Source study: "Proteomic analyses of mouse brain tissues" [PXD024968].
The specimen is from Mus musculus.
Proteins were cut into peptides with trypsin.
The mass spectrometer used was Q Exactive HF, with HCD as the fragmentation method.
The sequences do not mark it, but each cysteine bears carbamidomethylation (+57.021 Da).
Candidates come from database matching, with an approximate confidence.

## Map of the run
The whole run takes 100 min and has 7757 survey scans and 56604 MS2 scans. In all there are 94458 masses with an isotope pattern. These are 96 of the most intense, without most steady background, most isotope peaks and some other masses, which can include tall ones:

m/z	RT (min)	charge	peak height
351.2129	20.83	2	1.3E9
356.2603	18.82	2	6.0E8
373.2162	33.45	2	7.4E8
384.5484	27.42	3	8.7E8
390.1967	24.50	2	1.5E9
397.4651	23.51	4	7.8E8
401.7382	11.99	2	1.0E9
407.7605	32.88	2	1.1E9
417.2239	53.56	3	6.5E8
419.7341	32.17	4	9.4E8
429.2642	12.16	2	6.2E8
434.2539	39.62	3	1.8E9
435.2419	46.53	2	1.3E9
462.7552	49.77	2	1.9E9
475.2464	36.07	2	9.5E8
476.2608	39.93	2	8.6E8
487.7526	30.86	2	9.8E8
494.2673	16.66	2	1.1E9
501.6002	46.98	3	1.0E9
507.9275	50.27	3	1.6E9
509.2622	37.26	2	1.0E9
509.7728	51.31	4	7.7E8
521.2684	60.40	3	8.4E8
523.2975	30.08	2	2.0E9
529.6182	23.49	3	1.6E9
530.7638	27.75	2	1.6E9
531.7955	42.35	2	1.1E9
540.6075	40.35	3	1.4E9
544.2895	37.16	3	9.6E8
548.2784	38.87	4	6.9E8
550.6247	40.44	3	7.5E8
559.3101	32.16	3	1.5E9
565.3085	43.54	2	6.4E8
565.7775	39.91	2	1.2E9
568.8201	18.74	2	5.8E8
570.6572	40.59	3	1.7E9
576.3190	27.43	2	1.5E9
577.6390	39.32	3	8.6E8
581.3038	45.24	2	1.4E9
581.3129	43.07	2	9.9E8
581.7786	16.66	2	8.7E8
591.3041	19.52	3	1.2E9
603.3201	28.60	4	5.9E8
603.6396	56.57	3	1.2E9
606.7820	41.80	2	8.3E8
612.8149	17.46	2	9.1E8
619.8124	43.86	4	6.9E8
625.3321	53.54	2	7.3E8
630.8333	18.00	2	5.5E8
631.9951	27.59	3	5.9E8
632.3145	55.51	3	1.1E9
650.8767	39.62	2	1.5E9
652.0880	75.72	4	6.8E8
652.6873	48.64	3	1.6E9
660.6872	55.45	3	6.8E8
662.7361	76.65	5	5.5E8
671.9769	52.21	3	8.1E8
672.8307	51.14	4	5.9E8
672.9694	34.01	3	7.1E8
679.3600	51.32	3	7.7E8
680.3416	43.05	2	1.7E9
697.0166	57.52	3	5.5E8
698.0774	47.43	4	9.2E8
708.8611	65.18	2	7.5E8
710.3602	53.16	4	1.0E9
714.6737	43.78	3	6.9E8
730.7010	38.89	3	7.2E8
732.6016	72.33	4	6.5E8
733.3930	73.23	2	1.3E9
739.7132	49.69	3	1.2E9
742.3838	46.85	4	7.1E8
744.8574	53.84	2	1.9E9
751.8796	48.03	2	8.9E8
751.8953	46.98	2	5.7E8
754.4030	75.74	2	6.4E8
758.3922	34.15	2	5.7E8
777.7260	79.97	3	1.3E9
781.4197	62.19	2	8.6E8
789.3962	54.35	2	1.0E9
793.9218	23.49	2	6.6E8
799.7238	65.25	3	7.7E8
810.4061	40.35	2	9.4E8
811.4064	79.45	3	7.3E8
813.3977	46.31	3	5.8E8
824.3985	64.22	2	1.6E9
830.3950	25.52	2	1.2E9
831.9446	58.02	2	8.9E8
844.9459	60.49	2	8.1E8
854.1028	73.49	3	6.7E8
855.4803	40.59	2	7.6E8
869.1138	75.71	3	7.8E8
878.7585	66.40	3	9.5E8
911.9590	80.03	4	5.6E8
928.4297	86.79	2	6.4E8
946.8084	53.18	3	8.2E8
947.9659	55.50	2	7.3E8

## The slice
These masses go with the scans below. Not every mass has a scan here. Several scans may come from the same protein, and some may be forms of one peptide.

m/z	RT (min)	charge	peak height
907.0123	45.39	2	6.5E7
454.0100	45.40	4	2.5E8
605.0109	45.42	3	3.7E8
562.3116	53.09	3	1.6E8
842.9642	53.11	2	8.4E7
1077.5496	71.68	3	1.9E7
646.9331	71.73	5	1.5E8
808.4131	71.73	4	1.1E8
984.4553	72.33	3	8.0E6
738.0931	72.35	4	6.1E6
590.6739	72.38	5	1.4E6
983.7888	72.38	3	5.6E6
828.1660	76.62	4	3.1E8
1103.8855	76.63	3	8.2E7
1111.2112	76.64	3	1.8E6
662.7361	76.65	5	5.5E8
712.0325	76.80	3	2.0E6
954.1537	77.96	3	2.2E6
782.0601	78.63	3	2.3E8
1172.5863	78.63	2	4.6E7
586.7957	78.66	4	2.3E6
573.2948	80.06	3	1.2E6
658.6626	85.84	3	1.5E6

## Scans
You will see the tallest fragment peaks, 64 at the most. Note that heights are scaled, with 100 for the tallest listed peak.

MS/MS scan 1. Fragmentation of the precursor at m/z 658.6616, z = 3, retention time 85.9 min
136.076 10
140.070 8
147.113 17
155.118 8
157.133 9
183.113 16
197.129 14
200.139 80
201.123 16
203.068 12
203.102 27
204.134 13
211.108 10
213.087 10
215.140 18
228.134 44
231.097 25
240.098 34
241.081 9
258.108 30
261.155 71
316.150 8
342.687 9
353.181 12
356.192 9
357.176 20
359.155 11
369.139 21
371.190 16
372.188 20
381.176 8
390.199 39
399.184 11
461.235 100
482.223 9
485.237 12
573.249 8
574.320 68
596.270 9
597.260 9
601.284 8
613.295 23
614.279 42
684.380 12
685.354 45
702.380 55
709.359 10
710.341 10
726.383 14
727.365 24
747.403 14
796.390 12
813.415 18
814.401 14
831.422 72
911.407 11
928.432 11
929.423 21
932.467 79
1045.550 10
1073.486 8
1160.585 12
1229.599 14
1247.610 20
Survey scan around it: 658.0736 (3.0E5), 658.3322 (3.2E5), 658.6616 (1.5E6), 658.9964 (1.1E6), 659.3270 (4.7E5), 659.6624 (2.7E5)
Assignments: y1 = 147.113; y2 = 204.134; y3 = 261.155; y4 = 390.199; y5 = 461.235; y6 = 574.320; y7 = 702.380; y8 = 831.422; y9 = 932.467; y10 = 1045.550; y11 = 1160.585; y12 = 1247.610; b2 = 228.134; b3 = 357.176; b4 = 485.237; b5 = 614.279; b6 = 727.365; b7 = 814.401; b8 = 929.423; y4-H2O = 372.188; y7-NH3 = 685.354; y7-H2O++ = 342.687; y8-H2O = 813.415; y12-H2O = 1229.599; b2-NH3 = 211.108; b5-H2O = 596.270; b5-NH3 = 597.260; b6-H2O = 709.359; b6-NH3 = 710.341; b7-H2O = 796.390; b8-H2O = 911.407; a2 = 200.139; int. IS-H2O = 183.113; int. LT-H2O = 197.129; int. IS = 201.123; int. SD = 203.068; int. TE-CO = 203.102; int. TE-H2O = 213.087; int. LT = 215.140; int. TE = 231.097; int. Q[Deamidated]Q = 258.108; int. ISD = 316.150; int. TEQ = 359.155; int. LQ[Deamidated]Q = 371.190
Leading candidate: NLQ[Deamidated]QEISDLTEQIAEGGK [fair, 70%] / NLQQ[Deamidated]EISDLTEQIAEGGK [speculative, 25%]

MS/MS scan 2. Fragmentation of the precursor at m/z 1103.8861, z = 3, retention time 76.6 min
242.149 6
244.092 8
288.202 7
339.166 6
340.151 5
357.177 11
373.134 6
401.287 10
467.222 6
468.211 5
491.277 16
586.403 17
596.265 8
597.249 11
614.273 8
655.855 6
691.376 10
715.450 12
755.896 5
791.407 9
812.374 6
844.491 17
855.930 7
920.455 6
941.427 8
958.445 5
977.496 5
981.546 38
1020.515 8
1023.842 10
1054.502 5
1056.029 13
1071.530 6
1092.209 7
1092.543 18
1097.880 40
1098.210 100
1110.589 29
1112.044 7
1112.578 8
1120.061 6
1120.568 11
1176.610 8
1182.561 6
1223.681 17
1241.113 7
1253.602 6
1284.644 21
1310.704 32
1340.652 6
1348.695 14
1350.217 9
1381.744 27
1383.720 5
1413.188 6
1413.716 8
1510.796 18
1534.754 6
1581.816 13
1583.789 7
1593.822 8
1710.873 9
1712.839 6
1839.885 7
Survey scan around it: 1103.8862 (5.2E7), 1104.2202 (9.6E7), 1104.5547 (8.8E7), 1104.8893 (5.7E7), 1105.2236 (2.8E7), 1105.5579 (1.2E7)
Assignments: y2 = 288.202; y3 = 401.287; y5 = 586.403; y6 = 715.450; y7 = 844.491; y8 = 981.546; y8++ = 491.277; y9 = 1110.589; y10 = 1223.681; y11 = 1310.704; y11++ = 655.855; y12 = 1381.744; y12++ = 691.376; y13 = 1510.796; y13++ = 755.896; y14 = 1581.816; y14++ = 791.407; y15 = 1710.873; y15++ = 855.930; y16 = 1839.885; y16++ = 920.455; y18++ = 1020.515; y19++ = 1056.029; y20++ = 1120.061; y21++ = 1176.610; y22++ = 1241.113; y23++ = 1284.644; y24++ = 1348.695; y27++ = 1534.754; b2 = 242.149; b3 = 357.177; b5 = 614.273; b8 = 958.445; b9 = 1071.530; b3-H2O = 339.166; b3-NH3 = 340.151; b4-H2O = 467.222; b4-NH3 = 468.211; b5-H2O = 596.265; b5-NH3 = 597.249; b7-NH3 = 812.374; b8-NH3 = 941.427; b9-NH3 = 1054.502; b10-NH3 = 1182.561; b11-NH3 = 1253.602; p-H2O+++ = 1097.880; p-NH3+++ = 1098.210; int. DQ = 244.092; int. DQE = 373.134; y20++ M+1 = 1120.568
Leading candidate: QIDQEKSELQASLEEAEASLEHEEGKILR [firm, 99%]

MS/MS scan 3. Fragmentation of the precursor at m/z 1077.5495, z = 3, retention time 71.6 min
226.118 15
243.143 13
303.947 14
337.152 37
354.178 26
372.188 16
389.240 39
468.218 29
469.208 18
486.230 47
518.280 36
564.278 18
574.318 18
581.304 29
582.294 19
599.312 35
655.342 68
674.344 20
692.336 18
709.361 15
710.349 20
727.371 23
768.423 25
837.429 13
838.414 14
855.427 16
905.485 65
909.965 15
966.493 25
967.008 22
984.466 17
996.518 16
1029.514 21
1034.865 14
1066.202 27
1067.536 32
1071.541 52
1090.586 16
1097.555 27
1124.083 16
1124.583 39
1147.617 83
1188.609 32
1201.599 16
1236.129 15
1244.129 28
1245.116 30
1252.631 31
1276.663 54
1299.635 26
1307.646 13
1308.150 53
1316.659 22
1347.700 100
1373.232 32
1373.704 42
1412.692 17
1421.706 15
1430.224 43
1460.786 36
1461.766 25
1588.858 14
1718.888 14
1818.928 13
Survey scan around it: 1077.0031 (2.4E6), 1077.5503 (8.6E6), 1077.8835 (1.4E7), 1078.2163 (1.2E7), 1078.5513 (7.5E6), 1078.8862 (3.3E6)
Assignments: y3 = 389.240; y4 = 518.280; y5 = 655.342; y6 = 768.423; y7 = 905.485; y9 = 1090.586; y10 = 1147.617; y10++ = 574.318; y11 = 1276.663; y12 = 1347.700; y12++ = 674.344; y13 = 1460.786; y14 = 1588.858; y16 = 1818.928; y16++ = 909.965; y19++ = 1067.536; y20++ = 1124.083; y21++ = 1188.609; y22++ = 1252.631; y23++ = 1316.659; y25++ = 1430.224; y26+++ = 996.518; b3 = 372.188; b4 = 486.230; b5 = 599.312; b6 = 727.371; b7 = 855.427; b8 = 984.466; b9 = 1097.555; b11 = 1299.635; b12 = 1412.692; b25++ = 1421.706; y22-NH3++ = 1244.129; y23-H2O++ = 1307.646; y23-NH3++ = 1308.150; b3-H2O = 354.178; b4-H2O = 468.218; b4-NH3 = 469.208; b5-H2O = 581.304; b5-NH3 = 582.294; b6-H2O = 709.361; b6-NH3 = 710.349; b7-H2O = 837.429; b7-NH3 = 838.414; p-H2O+++ = 1071.541; int. NK = 243.143; y20++ M+1 = 1124.583
Leading candidate: ENKNLQQEISDLTEQIAEGGKHIHELEK [firm, 99%]

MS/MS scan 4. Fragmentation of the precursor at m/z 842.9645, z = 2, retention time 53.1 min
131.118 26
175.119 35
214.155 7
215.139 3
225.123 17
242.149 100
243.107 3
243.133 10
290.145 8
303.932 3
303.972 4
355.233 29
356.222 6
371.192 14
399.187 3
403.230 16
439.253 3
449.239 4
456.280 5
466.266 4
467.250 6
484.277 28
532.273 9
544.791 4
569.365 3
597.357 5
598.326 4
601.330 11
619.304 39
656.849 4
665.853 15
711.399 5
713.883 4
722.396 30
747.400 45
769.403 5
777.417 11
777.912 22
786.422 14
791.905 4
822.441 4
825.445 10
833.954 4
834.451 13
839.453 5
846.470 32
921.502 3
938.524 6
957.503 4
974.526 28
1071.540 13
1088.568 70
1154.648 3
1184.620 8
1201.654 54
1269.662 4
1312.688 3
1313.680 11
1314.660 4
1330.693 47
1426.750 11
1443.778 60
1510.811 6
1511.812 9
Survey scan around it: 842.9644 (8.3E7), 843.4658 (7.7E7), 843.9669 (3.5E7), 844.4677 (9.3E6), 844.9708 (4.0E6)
Assignments: y1 = 175.119; y2 = 290.145; y3 = 403.230; y4 = 532.273; y5 = 619.304; y6 = 747.400; y7 = 846.470; y8 = 974.526; y9 = 1088.568; y9++ = 544.791; y10 = 1201.654; y10++ = 601.330; y11 = 1330.693; y11++ = 665.853; y12 = 1443.778; y12++ = 722.396; y13++ = 786.422; b2 = 242.149; b3 = 355.233; b4 = 484.277; b5 = 597.357; b6 = 711.399; b8 = 938.524; b13 = 1510.811; y8-NH3 = 957.503; y9-NH3 = 1071.540; y10-NH3 = 1184.620; y11-H2O = 1312.688; y11-NH3 = 1313.680; y11-H2O++ = 656.849; y12-NH3 = 1426.750; y12-NH3++ = 713.883; y13-H2O++ = 777.417; y13-NH3++ = 777.912; b2-NH3 = 225.123; b4-H2O = 466.266; b4-NH3 = 467.250; b7-NH3 = 822.441; b8-NH3 = 921.502; a2 = 214.155; a4 = 456.280; a5 = 569.365; p-H2O++ = 833.954; p-NH3++ = 834.451; int. LE-CO = 215.139; int. NQ = 243.107; int. LE = 243.133; int. QLE = 371.192; b13 M+1 = 1511.812
Leading candidate: IQLELNQVKSEIDR [firm, 99%]

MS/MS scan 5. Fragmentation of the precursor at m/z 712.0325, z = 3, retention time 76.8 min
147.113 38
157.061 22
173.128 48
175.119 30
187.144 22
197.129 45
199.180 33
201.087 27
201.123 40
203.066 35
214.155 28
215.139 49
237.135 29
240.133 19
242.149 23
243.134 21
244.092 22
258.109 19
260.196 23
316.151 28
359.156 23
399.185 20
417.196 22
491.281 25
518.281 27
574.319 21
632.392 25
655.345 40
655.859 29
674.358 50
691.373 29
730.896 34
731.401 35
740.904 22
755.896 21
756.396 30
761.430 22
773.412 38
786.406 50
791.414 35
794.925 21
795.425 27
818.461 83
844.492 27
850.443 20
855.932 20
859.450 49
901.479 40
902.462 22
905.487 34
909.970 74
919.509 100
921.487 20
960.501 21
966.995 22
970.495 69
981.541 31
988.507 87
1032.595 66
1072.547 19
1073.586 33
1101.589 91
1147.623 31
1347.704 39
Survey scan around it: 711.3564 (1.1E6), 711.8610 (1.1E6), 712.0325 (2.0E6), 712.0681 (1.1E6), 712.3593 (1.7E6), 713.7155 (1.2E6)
Relative to scan 3, the neutral mass is about 1096.55 Da lighter. The peaks in common include that scan's y4, y5, y7, y10, y10++, y12, y12++ and y16++.
Assignments: y1 = 147.113; y4 = 518.281; y5 = 655.345; y7 = 905.487; y10 = 1147.623; y10++ = 574.319; y12 = 1347.704; y12++ = 674.358; y13++ = 730.896; y14++ = 794.925; y15++ = 859.450; y16++ = 909.970; b2 = 203.066; b3 = 316.151; b4 = 417.196; y9-NH3 = 1073.586; y14-NH3++ = 786.406; y15-H2O++ = 850.443; b4-H2O = 399.185; int. EGG = 244.092; int. AEG = 258.109; int. TEQ = 359.156; y13++ M+1 = 731.401; y14++ M+1 = 795.425
Leading candidate: SDLTEQIAEGGKHIHELEK [firm, 99%]

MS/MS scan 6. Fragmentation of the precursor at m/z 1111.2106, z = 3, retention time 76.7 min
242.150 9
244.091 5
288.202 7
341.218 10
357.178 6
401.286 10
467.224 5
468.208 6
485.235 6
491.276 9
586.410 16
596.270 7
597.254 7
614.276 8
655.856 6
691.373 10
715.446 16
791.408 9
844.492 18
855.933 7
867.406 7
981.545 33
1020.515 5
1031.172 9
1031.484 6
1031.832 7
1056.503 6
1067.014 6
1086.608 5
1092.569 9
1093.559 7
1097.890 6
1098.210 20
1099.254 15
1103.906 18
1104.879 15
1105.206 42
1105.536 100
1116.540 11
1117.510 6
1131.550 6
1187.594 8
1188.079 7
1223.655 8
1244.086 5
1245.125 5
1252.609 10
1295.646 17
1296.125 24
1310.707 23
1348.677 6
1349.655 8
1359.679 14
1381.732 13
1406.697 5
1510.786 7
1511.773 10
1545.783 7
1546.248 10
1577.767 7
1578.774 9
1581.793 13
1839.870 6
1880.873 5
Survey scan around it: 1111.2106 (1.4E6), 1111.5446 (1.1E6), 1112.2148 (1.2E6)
Relative to scan 2, the neutral mass is about 21.97 Da heavier. Recurring here: scan 2's y10, y11, y11++, y12, y12++, y13, y14++ and y15++. Moved by the same mass, divided by the ion's charge: that scan's y19++ to 1067.014, y21++ to 1187.594, y23++ to 1295.646, y24++ to 1359.679.
Assignments: y2 = 288.202; y3 = 401.286; y5 = 586.410; y6 = 715.446; y7 = 844.492; y8 = 981.545; y8++ = 491.276; y10 = 1223.655; y11 = 1310.707; y11++ = 655.856; y12 = 1381.732; y12++ = 691.373; y13 = 1510.786; y14++ = 791.408; y15++ = 855.933; y19++ = 1067.014; y21++ = 1187.594; y23++ = 1295.646; y24++ = 1359.679; b2 = 242.150; b3 = 357.178; b4 = 485.235; b5 = 614.276; y9-H2O = 1092.569; y9-NH3 = 1093.559; b4-H2O = 467.224; b4-NH3 = 468.208; b5-H2O = 596.270; b5-NH3 = 597.254; b11-H2O = 1252.609; p-H2O+++ = 1105.206; p-NH3+++ = 1105.536; int. DQ = 244.091
Leading candidate: QIDQEKSELQASLEEAEASLEHEEGKILR, carrying a sodium ion in place of a proton (+21.982 Da) at an undetermined site [good, 90%]

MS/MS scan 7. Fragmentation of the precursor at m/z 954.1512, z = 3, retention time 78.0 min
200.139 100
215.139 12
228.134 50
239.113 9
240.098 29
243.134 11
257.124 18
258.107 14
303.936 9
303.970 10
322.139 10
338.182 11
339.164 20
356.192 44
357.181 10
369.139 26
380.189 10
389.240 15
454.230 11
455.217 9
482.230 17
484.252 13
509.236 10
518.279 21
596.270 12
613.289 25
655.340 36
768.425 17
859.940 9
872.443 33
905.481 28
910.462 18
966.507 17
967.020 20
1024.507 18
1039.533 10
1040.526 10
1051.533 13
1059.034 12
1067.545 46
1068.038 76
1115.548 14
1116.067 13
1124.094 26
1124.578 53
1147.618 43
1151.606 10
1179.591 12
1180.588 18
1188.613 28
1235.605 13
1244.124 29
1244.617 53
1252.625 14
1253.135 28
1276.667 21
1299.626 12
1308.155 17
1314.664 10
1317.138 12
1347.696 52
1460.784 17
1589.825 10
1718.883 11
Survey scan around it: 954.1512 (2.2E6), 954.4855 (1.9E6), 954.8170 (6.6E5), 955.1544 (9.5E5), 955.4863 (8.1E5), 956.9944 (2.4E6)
Compared with scan 3, this peptide measures about 370.19 Da lighter. Recurring here: that scan's y4, y5, y6, y7, y10, y11, y12 and y13.
Assignments: y3 = 389.240; y4 = 518.279; y5 = 655.340; y6 = 768.425; y7 = 905.481; y10 = 1147.618; y11 = 1276.667; y12 = 1347.696; y13 = 1460.784; y14 = 1589.825; y15 = 1718.883; y15++ = 859.940; y16++ = 910.462; y17++ = 967.020; y18++ = 1024.507; y19++ = 1068.038; y20++ = 1124.578; y22++ = 1253.135; y23++ = 1317.138; b2 = 228.134; b3 = 356.192; b4 = 484.252; b5 = 613.289; y19-H2O++ = 1059.034; y20-NH3++ = 1116.067; y21-NH3++ = 1180.588; y22-H2O++ = 1244.124; y22-NH3++ = 1244.617; y23-H2O++ = 1308.155; b3-H2O = 338.182; b3-NH3 = 339.164; b5-NH3 = 596.270; a2 = 200.139; int. LT = 215.139; int. QE-H2O = 240.098; int. EI = 243.134; int. QQ = 257.124; int. QE = 258.107; int. IHE = 380.189; int. HELE = 509.236
Leading candidate: NLQQEISDLTEQ[Deamidated]IAEGGKHIHELEK [firm, 98%]

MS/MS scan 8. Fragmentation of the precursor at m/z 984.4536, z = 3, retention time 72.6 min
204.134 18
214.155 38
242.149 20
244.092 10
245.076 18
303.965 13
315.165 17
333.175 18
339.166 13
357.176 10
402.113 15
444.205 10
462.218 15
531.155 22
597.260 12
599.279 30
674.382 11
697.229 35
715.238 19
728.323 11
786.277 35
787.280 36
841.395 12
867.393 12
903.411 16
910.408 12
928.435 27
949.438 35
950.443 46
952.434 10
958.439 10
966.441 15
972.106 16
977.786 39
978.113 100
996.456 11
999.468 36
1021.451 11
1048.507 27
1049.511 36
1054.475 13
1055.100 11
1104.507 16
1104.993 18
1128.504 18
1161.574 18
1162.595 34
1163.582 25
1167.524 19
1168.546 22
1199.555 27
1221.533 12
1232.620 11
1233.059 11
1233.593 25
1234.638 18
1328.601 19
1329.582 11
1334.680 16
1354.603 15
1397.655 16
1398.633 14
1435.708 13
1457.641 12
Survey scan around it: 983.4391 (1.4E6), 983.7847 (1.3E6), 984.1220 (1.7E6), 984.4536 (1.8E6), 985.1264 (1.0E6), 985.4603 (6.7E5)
Assignments: y2 = 204.134; y3 = 333.175; y4 = 462.218; y5 = 599.279; y6 = 728.323; y7 = 841.395; y8 = 928.435; y9 = 999.468; y10 = 1128.504; y11 = 1199.555; y12 = 1328.601; y13 = 1457.641; b2 = 242.149; b3 = 357.176; y3-H2O = 315.165; y4-H2O = 444.205; b3-H2O = 339.166; b16-H2O++ = 903.411; a2 = 214.155
Leading candidate: QIDQEKSELQASLEEAEASLEHEEGK with an aluminium ion in place of three protons (+23.958 Da) (unlocalised) [good, 90%]

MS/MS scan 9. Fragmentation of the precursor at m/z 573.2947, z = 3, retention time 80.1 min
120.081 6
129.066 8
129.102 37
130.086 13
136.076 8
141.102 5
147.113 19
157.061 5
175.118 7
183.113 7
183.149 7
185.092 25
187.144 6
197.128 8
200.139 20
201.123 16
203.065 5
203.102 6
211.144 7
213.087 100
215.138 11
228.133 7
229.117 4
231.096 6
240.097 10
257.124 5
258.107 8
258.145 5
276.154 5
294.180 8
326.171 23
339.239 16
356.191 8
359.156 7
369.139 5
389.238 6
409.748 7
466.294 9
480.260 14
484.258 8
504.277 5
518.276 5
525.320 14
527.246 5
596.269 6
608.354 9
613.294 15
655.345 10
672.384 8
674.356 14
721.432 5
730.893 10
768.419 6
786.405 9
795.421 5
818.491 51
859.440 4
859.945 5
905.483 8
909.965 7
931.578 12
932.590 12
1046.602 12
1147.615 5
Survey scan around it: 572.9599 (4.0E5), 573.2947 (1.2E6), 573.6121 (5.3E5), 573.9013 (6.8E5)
Relative to scan 5, the neutral mass is about 416.21 Da lighter. The peaks in common include that scan's y1, y4, y5, y7, y10, y12++ and y13++.
Assignments: y1 = 147.113; y2 = 276.154; y3 = 389.238; y4 = 518.276; y5 = 655.345; y6 = 768.419; y7 = 905.483; y10 = 1147.615; y12++ = 674.356; y13++ = 730.893; b2 = 258.107; b14++ = 786.405; y1-H2O = 129.102; y1-NH3 = 130.086; y2-H2O = 258.145; b2-H2O = 240.097; p++ = 859.440; p++ M+1 = 859.945
Leading candidate: EQIAEGGKHIHELEK [good, 90%]

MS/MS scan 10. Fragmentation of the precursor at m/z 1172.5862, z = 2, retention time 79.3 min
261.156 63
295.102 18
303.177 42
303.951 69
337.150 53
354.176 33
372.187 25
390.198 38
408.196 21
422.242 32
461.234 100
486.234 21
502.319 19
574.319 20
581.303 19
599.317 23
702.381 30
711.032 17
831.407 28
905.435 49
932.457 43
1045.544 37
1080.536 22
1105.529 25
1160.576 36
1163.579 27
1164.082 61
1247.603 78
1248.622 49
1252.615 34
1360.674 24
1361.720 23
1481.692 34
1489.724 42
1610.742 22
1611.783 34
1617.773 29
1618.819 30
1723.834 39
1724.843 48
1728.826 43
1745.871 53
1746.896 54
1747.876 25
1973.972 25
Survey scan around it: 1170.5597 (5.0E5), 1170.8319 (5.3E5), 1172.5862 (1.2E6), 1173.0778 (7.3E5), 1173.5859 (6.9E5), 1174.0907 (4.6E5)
Compared with scan 3, the neutral mass is about 886.47 Da lighter. Shared peaks include that scan's b3, b4 and b5. Moved by the same mass: that scan's y10 to 261.156 (y3 here), y11 to 390.198 (y4 here), y12 to 461.234 (y5 here), y13 to 574.319 (y6 here), y14 to 702.381 (y7 here).
Assignments: y3 = 261.156; y4 = 390.198; y5 = 461.234; y6 = 574.319; y7 = 702.381; y8 = 831.407; y9 = 932.457; y10 = 1045.544; y11 = 1160.576; y12 = 1247.603; y13 = 1360.674; y14 = 1489.724; y15 = 1617.773; y16 = 1745.871; b3 = 372.187; b4 = 486.234; b5 = 599.317; y16-NH3 = 1728.826; b3-H2O = 354.176; b5-H2O = 581.303; b9-NH3 = 1080.536; p-H2O++ = 1163.579; p-NH3++ = 1164.082
Leading candidate: ENKNLQQEISDLTEQIAEGGK [firm, 99%]

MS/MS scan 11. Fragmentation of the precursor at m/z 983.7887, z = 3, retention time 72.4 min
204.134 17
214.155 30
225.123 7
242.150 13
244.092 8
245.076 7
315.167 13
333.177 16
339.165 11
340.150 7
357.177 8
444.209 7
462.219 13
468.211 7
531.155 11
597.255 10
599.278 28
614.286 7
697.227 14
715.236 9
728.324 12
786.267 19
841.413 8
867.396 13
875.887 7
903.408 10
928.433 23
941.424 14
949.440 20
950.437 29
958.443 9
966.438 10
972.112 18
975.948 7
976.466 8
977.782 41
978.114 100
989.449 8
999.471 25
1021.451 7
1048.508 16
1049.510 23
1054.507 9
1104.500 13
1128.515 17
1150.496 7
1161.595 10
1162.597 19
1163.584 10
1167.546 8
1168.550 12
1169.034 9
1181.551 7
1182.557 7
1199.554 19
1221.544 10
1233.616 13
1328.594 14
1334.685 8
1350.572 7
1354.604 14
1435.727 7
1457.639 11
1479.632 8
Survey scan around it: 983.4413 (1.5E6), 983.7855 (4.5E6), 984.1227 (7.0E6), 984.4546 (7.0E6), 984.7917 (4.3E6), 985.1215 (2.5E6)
Relative to scan 6, this peptide measures about 382.27 Da lighter. Shared peaks include scan 6's b2 and b3. Moved by the same mass: scan 6's y6 to 333.177 (y3 here), y7 to 462.219 (y4 here), y8 to 599.278 (y5 here), y11 to 928.433 (y8 here), y12 to 999.471 (y9 here).
Assignments: y2 = 204.134; y3 = 333.177; y4 = 462.219; y5 = 599.278; y6 = 728.324; y7 = 841.413; y8 = 928.433; y9 = 999.471; y10 = 1128.515; y11 = 1199.554; y12 = 1328.594; y13 = 1479.632; y16++ = 875.887; y20++ = 1104.500; y21++ = 1168.550; y24++ = 1354.604; y24+++ = 903.408; b2 = 242.150; b3 = 357.177; b8 = 958.443; b17++ = 975.948; y3-H2O = 315.167; y4-H2O = 444.209; y11-H2O = 1181.551; b2-NH3 = 225.123; b3-H2O = 339.165; b3-NH3 = 340.150; b4-NH3 = 468.211; b5-NH3 = 597.255; b8-NH3 = 941.424; b9-NH3 = 1054.507; b10-NH3 = 1182.557; b15-NH3++ = 867.396; a2 = 214.155; p-H2O+++ = 977.782; p-NH3+++ = 978.114; int. DQ = 244.092
Leading candidate: QIDQEKSELQASLEEAEASLEHEEGK, carrying a sodium ion in place of a proton (+21.982 Da) at an undetermined site [good, 90%]

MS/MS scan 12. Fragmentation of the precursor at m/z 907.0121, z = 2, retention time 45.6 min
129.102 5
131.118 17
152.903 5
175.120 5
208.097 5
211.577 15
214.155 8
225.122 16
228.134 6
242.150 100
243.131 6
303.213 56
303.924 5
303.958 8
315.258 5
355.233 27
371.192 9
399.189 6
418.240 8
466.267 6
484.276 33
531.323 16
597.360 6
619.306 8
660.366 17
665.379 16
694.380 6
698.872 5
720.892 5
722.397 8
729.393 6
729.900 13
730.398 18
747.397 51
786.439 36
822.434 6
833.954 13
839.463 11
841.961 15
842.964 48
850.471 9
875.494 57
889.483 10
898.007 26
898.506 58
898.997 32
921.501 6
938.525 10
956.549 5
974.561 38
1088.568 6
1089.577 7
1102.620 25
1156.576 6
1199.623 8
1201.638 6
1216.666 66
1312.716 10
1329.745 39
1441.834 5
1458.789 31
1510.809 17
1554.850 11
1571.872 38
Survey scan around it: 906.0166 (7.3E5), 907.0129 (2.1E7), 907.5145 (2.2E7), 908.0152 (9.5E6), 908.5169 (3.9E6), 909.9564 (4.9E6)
Compared with scan 4, the neutral mass is about 128.10 Da heavier. Recurring here: that scan's b2, b3, b4, b5, b8 and b13. Moved by the same mass: that scan's y1 to 303.213 (y2 here), y2 to 418.240 (y3 here), y3 to 531.323 (y4 here), y4 to 660.366 (y5 here), y5 to 747.397 (y6 here).
Assignments: y2 = 303.213; y3 = 418.240; y4 = 531.323; y5 = 660.366; y6 = 747.397; y7 = 875.494; y8 = 974.561; y9 = 1102.620; y10 = 1216.666; y11 = 1329.745; y11++ = 665.379; y12 = 1458.789; y12++ = 729.900; y13 = 1571.872; y13++ = 786.439; y14++ = 850.471; b2 = 242.150; b3 = 355.233; b4 = 484.276; b5 = 597.360; b7 = 839.463; b8 = 938.525; b13 = 1510.809; b14++ = 833.954; y1-H2O = 129.102; y6-H2O = 729.393; y8-H2O = 956.549; y11-NH3 = 1312.716; y12-H2O++ = 720.892; y13-NH3 = 1554.850; y14-NH3++ = 841.961; b2-NH3 = 225.122; b4-H2O = 466.267; b6-NH3 = 694.380; b7-NH3 = 822.434; b8-NH3 = 921.501; a2 = 214.155; p-H2O++ = 898.007; p-NH3++ = 898.506; int. LN = 228.134; int. LE = 243.131; int. QLE = 371.192; y12++ M+1 = 730.398
Leading candidate: IQLELNQVKSEIDRK [firm, 99%]

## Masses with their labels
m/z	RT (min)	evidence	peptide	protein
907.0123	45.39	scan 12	IQLELNQVKSEIDRK	Myh4 (or a close relative)
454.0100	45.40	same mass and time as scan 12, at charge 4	IQLELNQVKSEIDRK	Myh4 (or a close relative)
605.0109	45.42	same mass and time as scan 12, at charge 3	IQLELNQVKSEIDRK	Myh4 (or a close relative)
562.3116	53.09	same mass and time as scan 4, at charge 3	IQLELNQVKSEIDR	Myh4 (or a close relative)
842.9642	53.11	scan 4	IQLELNQVKSEIDR	Myh4 (or a close relative)
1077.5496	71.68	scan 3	ENKNLQQEISDLTEQIAEGGKHIHELEK	Myh4 (or a close relative)
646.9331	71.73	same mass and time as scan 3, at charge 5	ENKNLQQEISDLTEQIAEGGKHIHELEK	Myh4 (or a close relative)
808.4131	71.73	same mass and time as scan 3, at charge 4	ENKNLQQEISDLTEQIAEGGKHIHELEK	Myh4 (or a close relative)
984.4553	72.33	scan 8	QIDQEKSELQASLEEAEASLEHEEGK, carrying an aluminium ion in place of three protons (+23.958 Da) at an undetermined site	Myh4
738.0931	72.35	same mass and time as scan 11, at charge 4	QIDQEKSELQASLEEAEASLEHEEGK + a sodium ion in place of a proton (+21.982 Da) (site open)	Myh4
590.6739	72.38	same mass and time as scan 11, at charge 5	QIDQEKSELQASLEEAEASLEHEEGK and a sodium ion in place of a proton (+21.982 Da), position not fixed by the fragments	Myh4
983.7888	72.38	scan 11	QIDQEKSELQASLEEAEASLEHEEGK with a sodium ion in place of a proton (+21.982 Da) (unlocalised)	Myh4
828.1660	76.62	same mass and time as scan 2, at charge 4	QIDQEKSELQASLEEAEASLEHEEGKILR	Myh4
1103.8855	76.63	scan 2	QIDQEKSELQASLEEAEASLEHEEGKILR	Myh4
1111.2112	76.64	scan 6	QIDQEKSELQASLEEAEASLEHEEGKILR + a sodium ion in place of a proton (+21.982 Da) (site open)	Myh4
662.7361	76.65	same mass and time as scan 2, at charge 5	QIDQEKSELQASLEEAEASLEHEEGKILR	Myh4
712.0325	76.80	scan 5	SDLTEQIAEGGKHIHELEK	Myh4 (or a close relative)
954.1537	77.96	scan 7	NLQQEISDLTEQ[Deamidated]IAEGGKHIHELEK	Myh4 (or a close relative)
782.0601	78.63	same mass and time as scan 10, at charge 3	ENKNLQQEISDLTEQIAEGGK	Myh4 (or a close relative)
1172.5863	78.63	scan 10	ENKNLQQEISDLTEQIAEGGK	Myh4 (or a close relative)
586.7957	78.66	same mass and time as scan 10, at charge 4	ENKNLQQEISDLTEQIAEGGK	Myh4 (or a close relative)
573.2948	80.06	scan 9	EQIAEGGKHIHELEK	Myh4 (or a close relative)
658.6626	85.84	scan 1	NLQ[Deamidated]QEISDLTEQIAEGGK (site uncertain)	Myh4 (or a close relative)

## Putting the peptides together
- Scans 1, 2, 3, 4, 5, 6, 7, 8, 9, 10, 11 and 12: 10 peptides of Myosin-4 (Myh4, Q5SX39). These scans cover residues 1505-1532 and 1536-1579 of its 1939 residues. 8 of the peptides could also come from a close relative.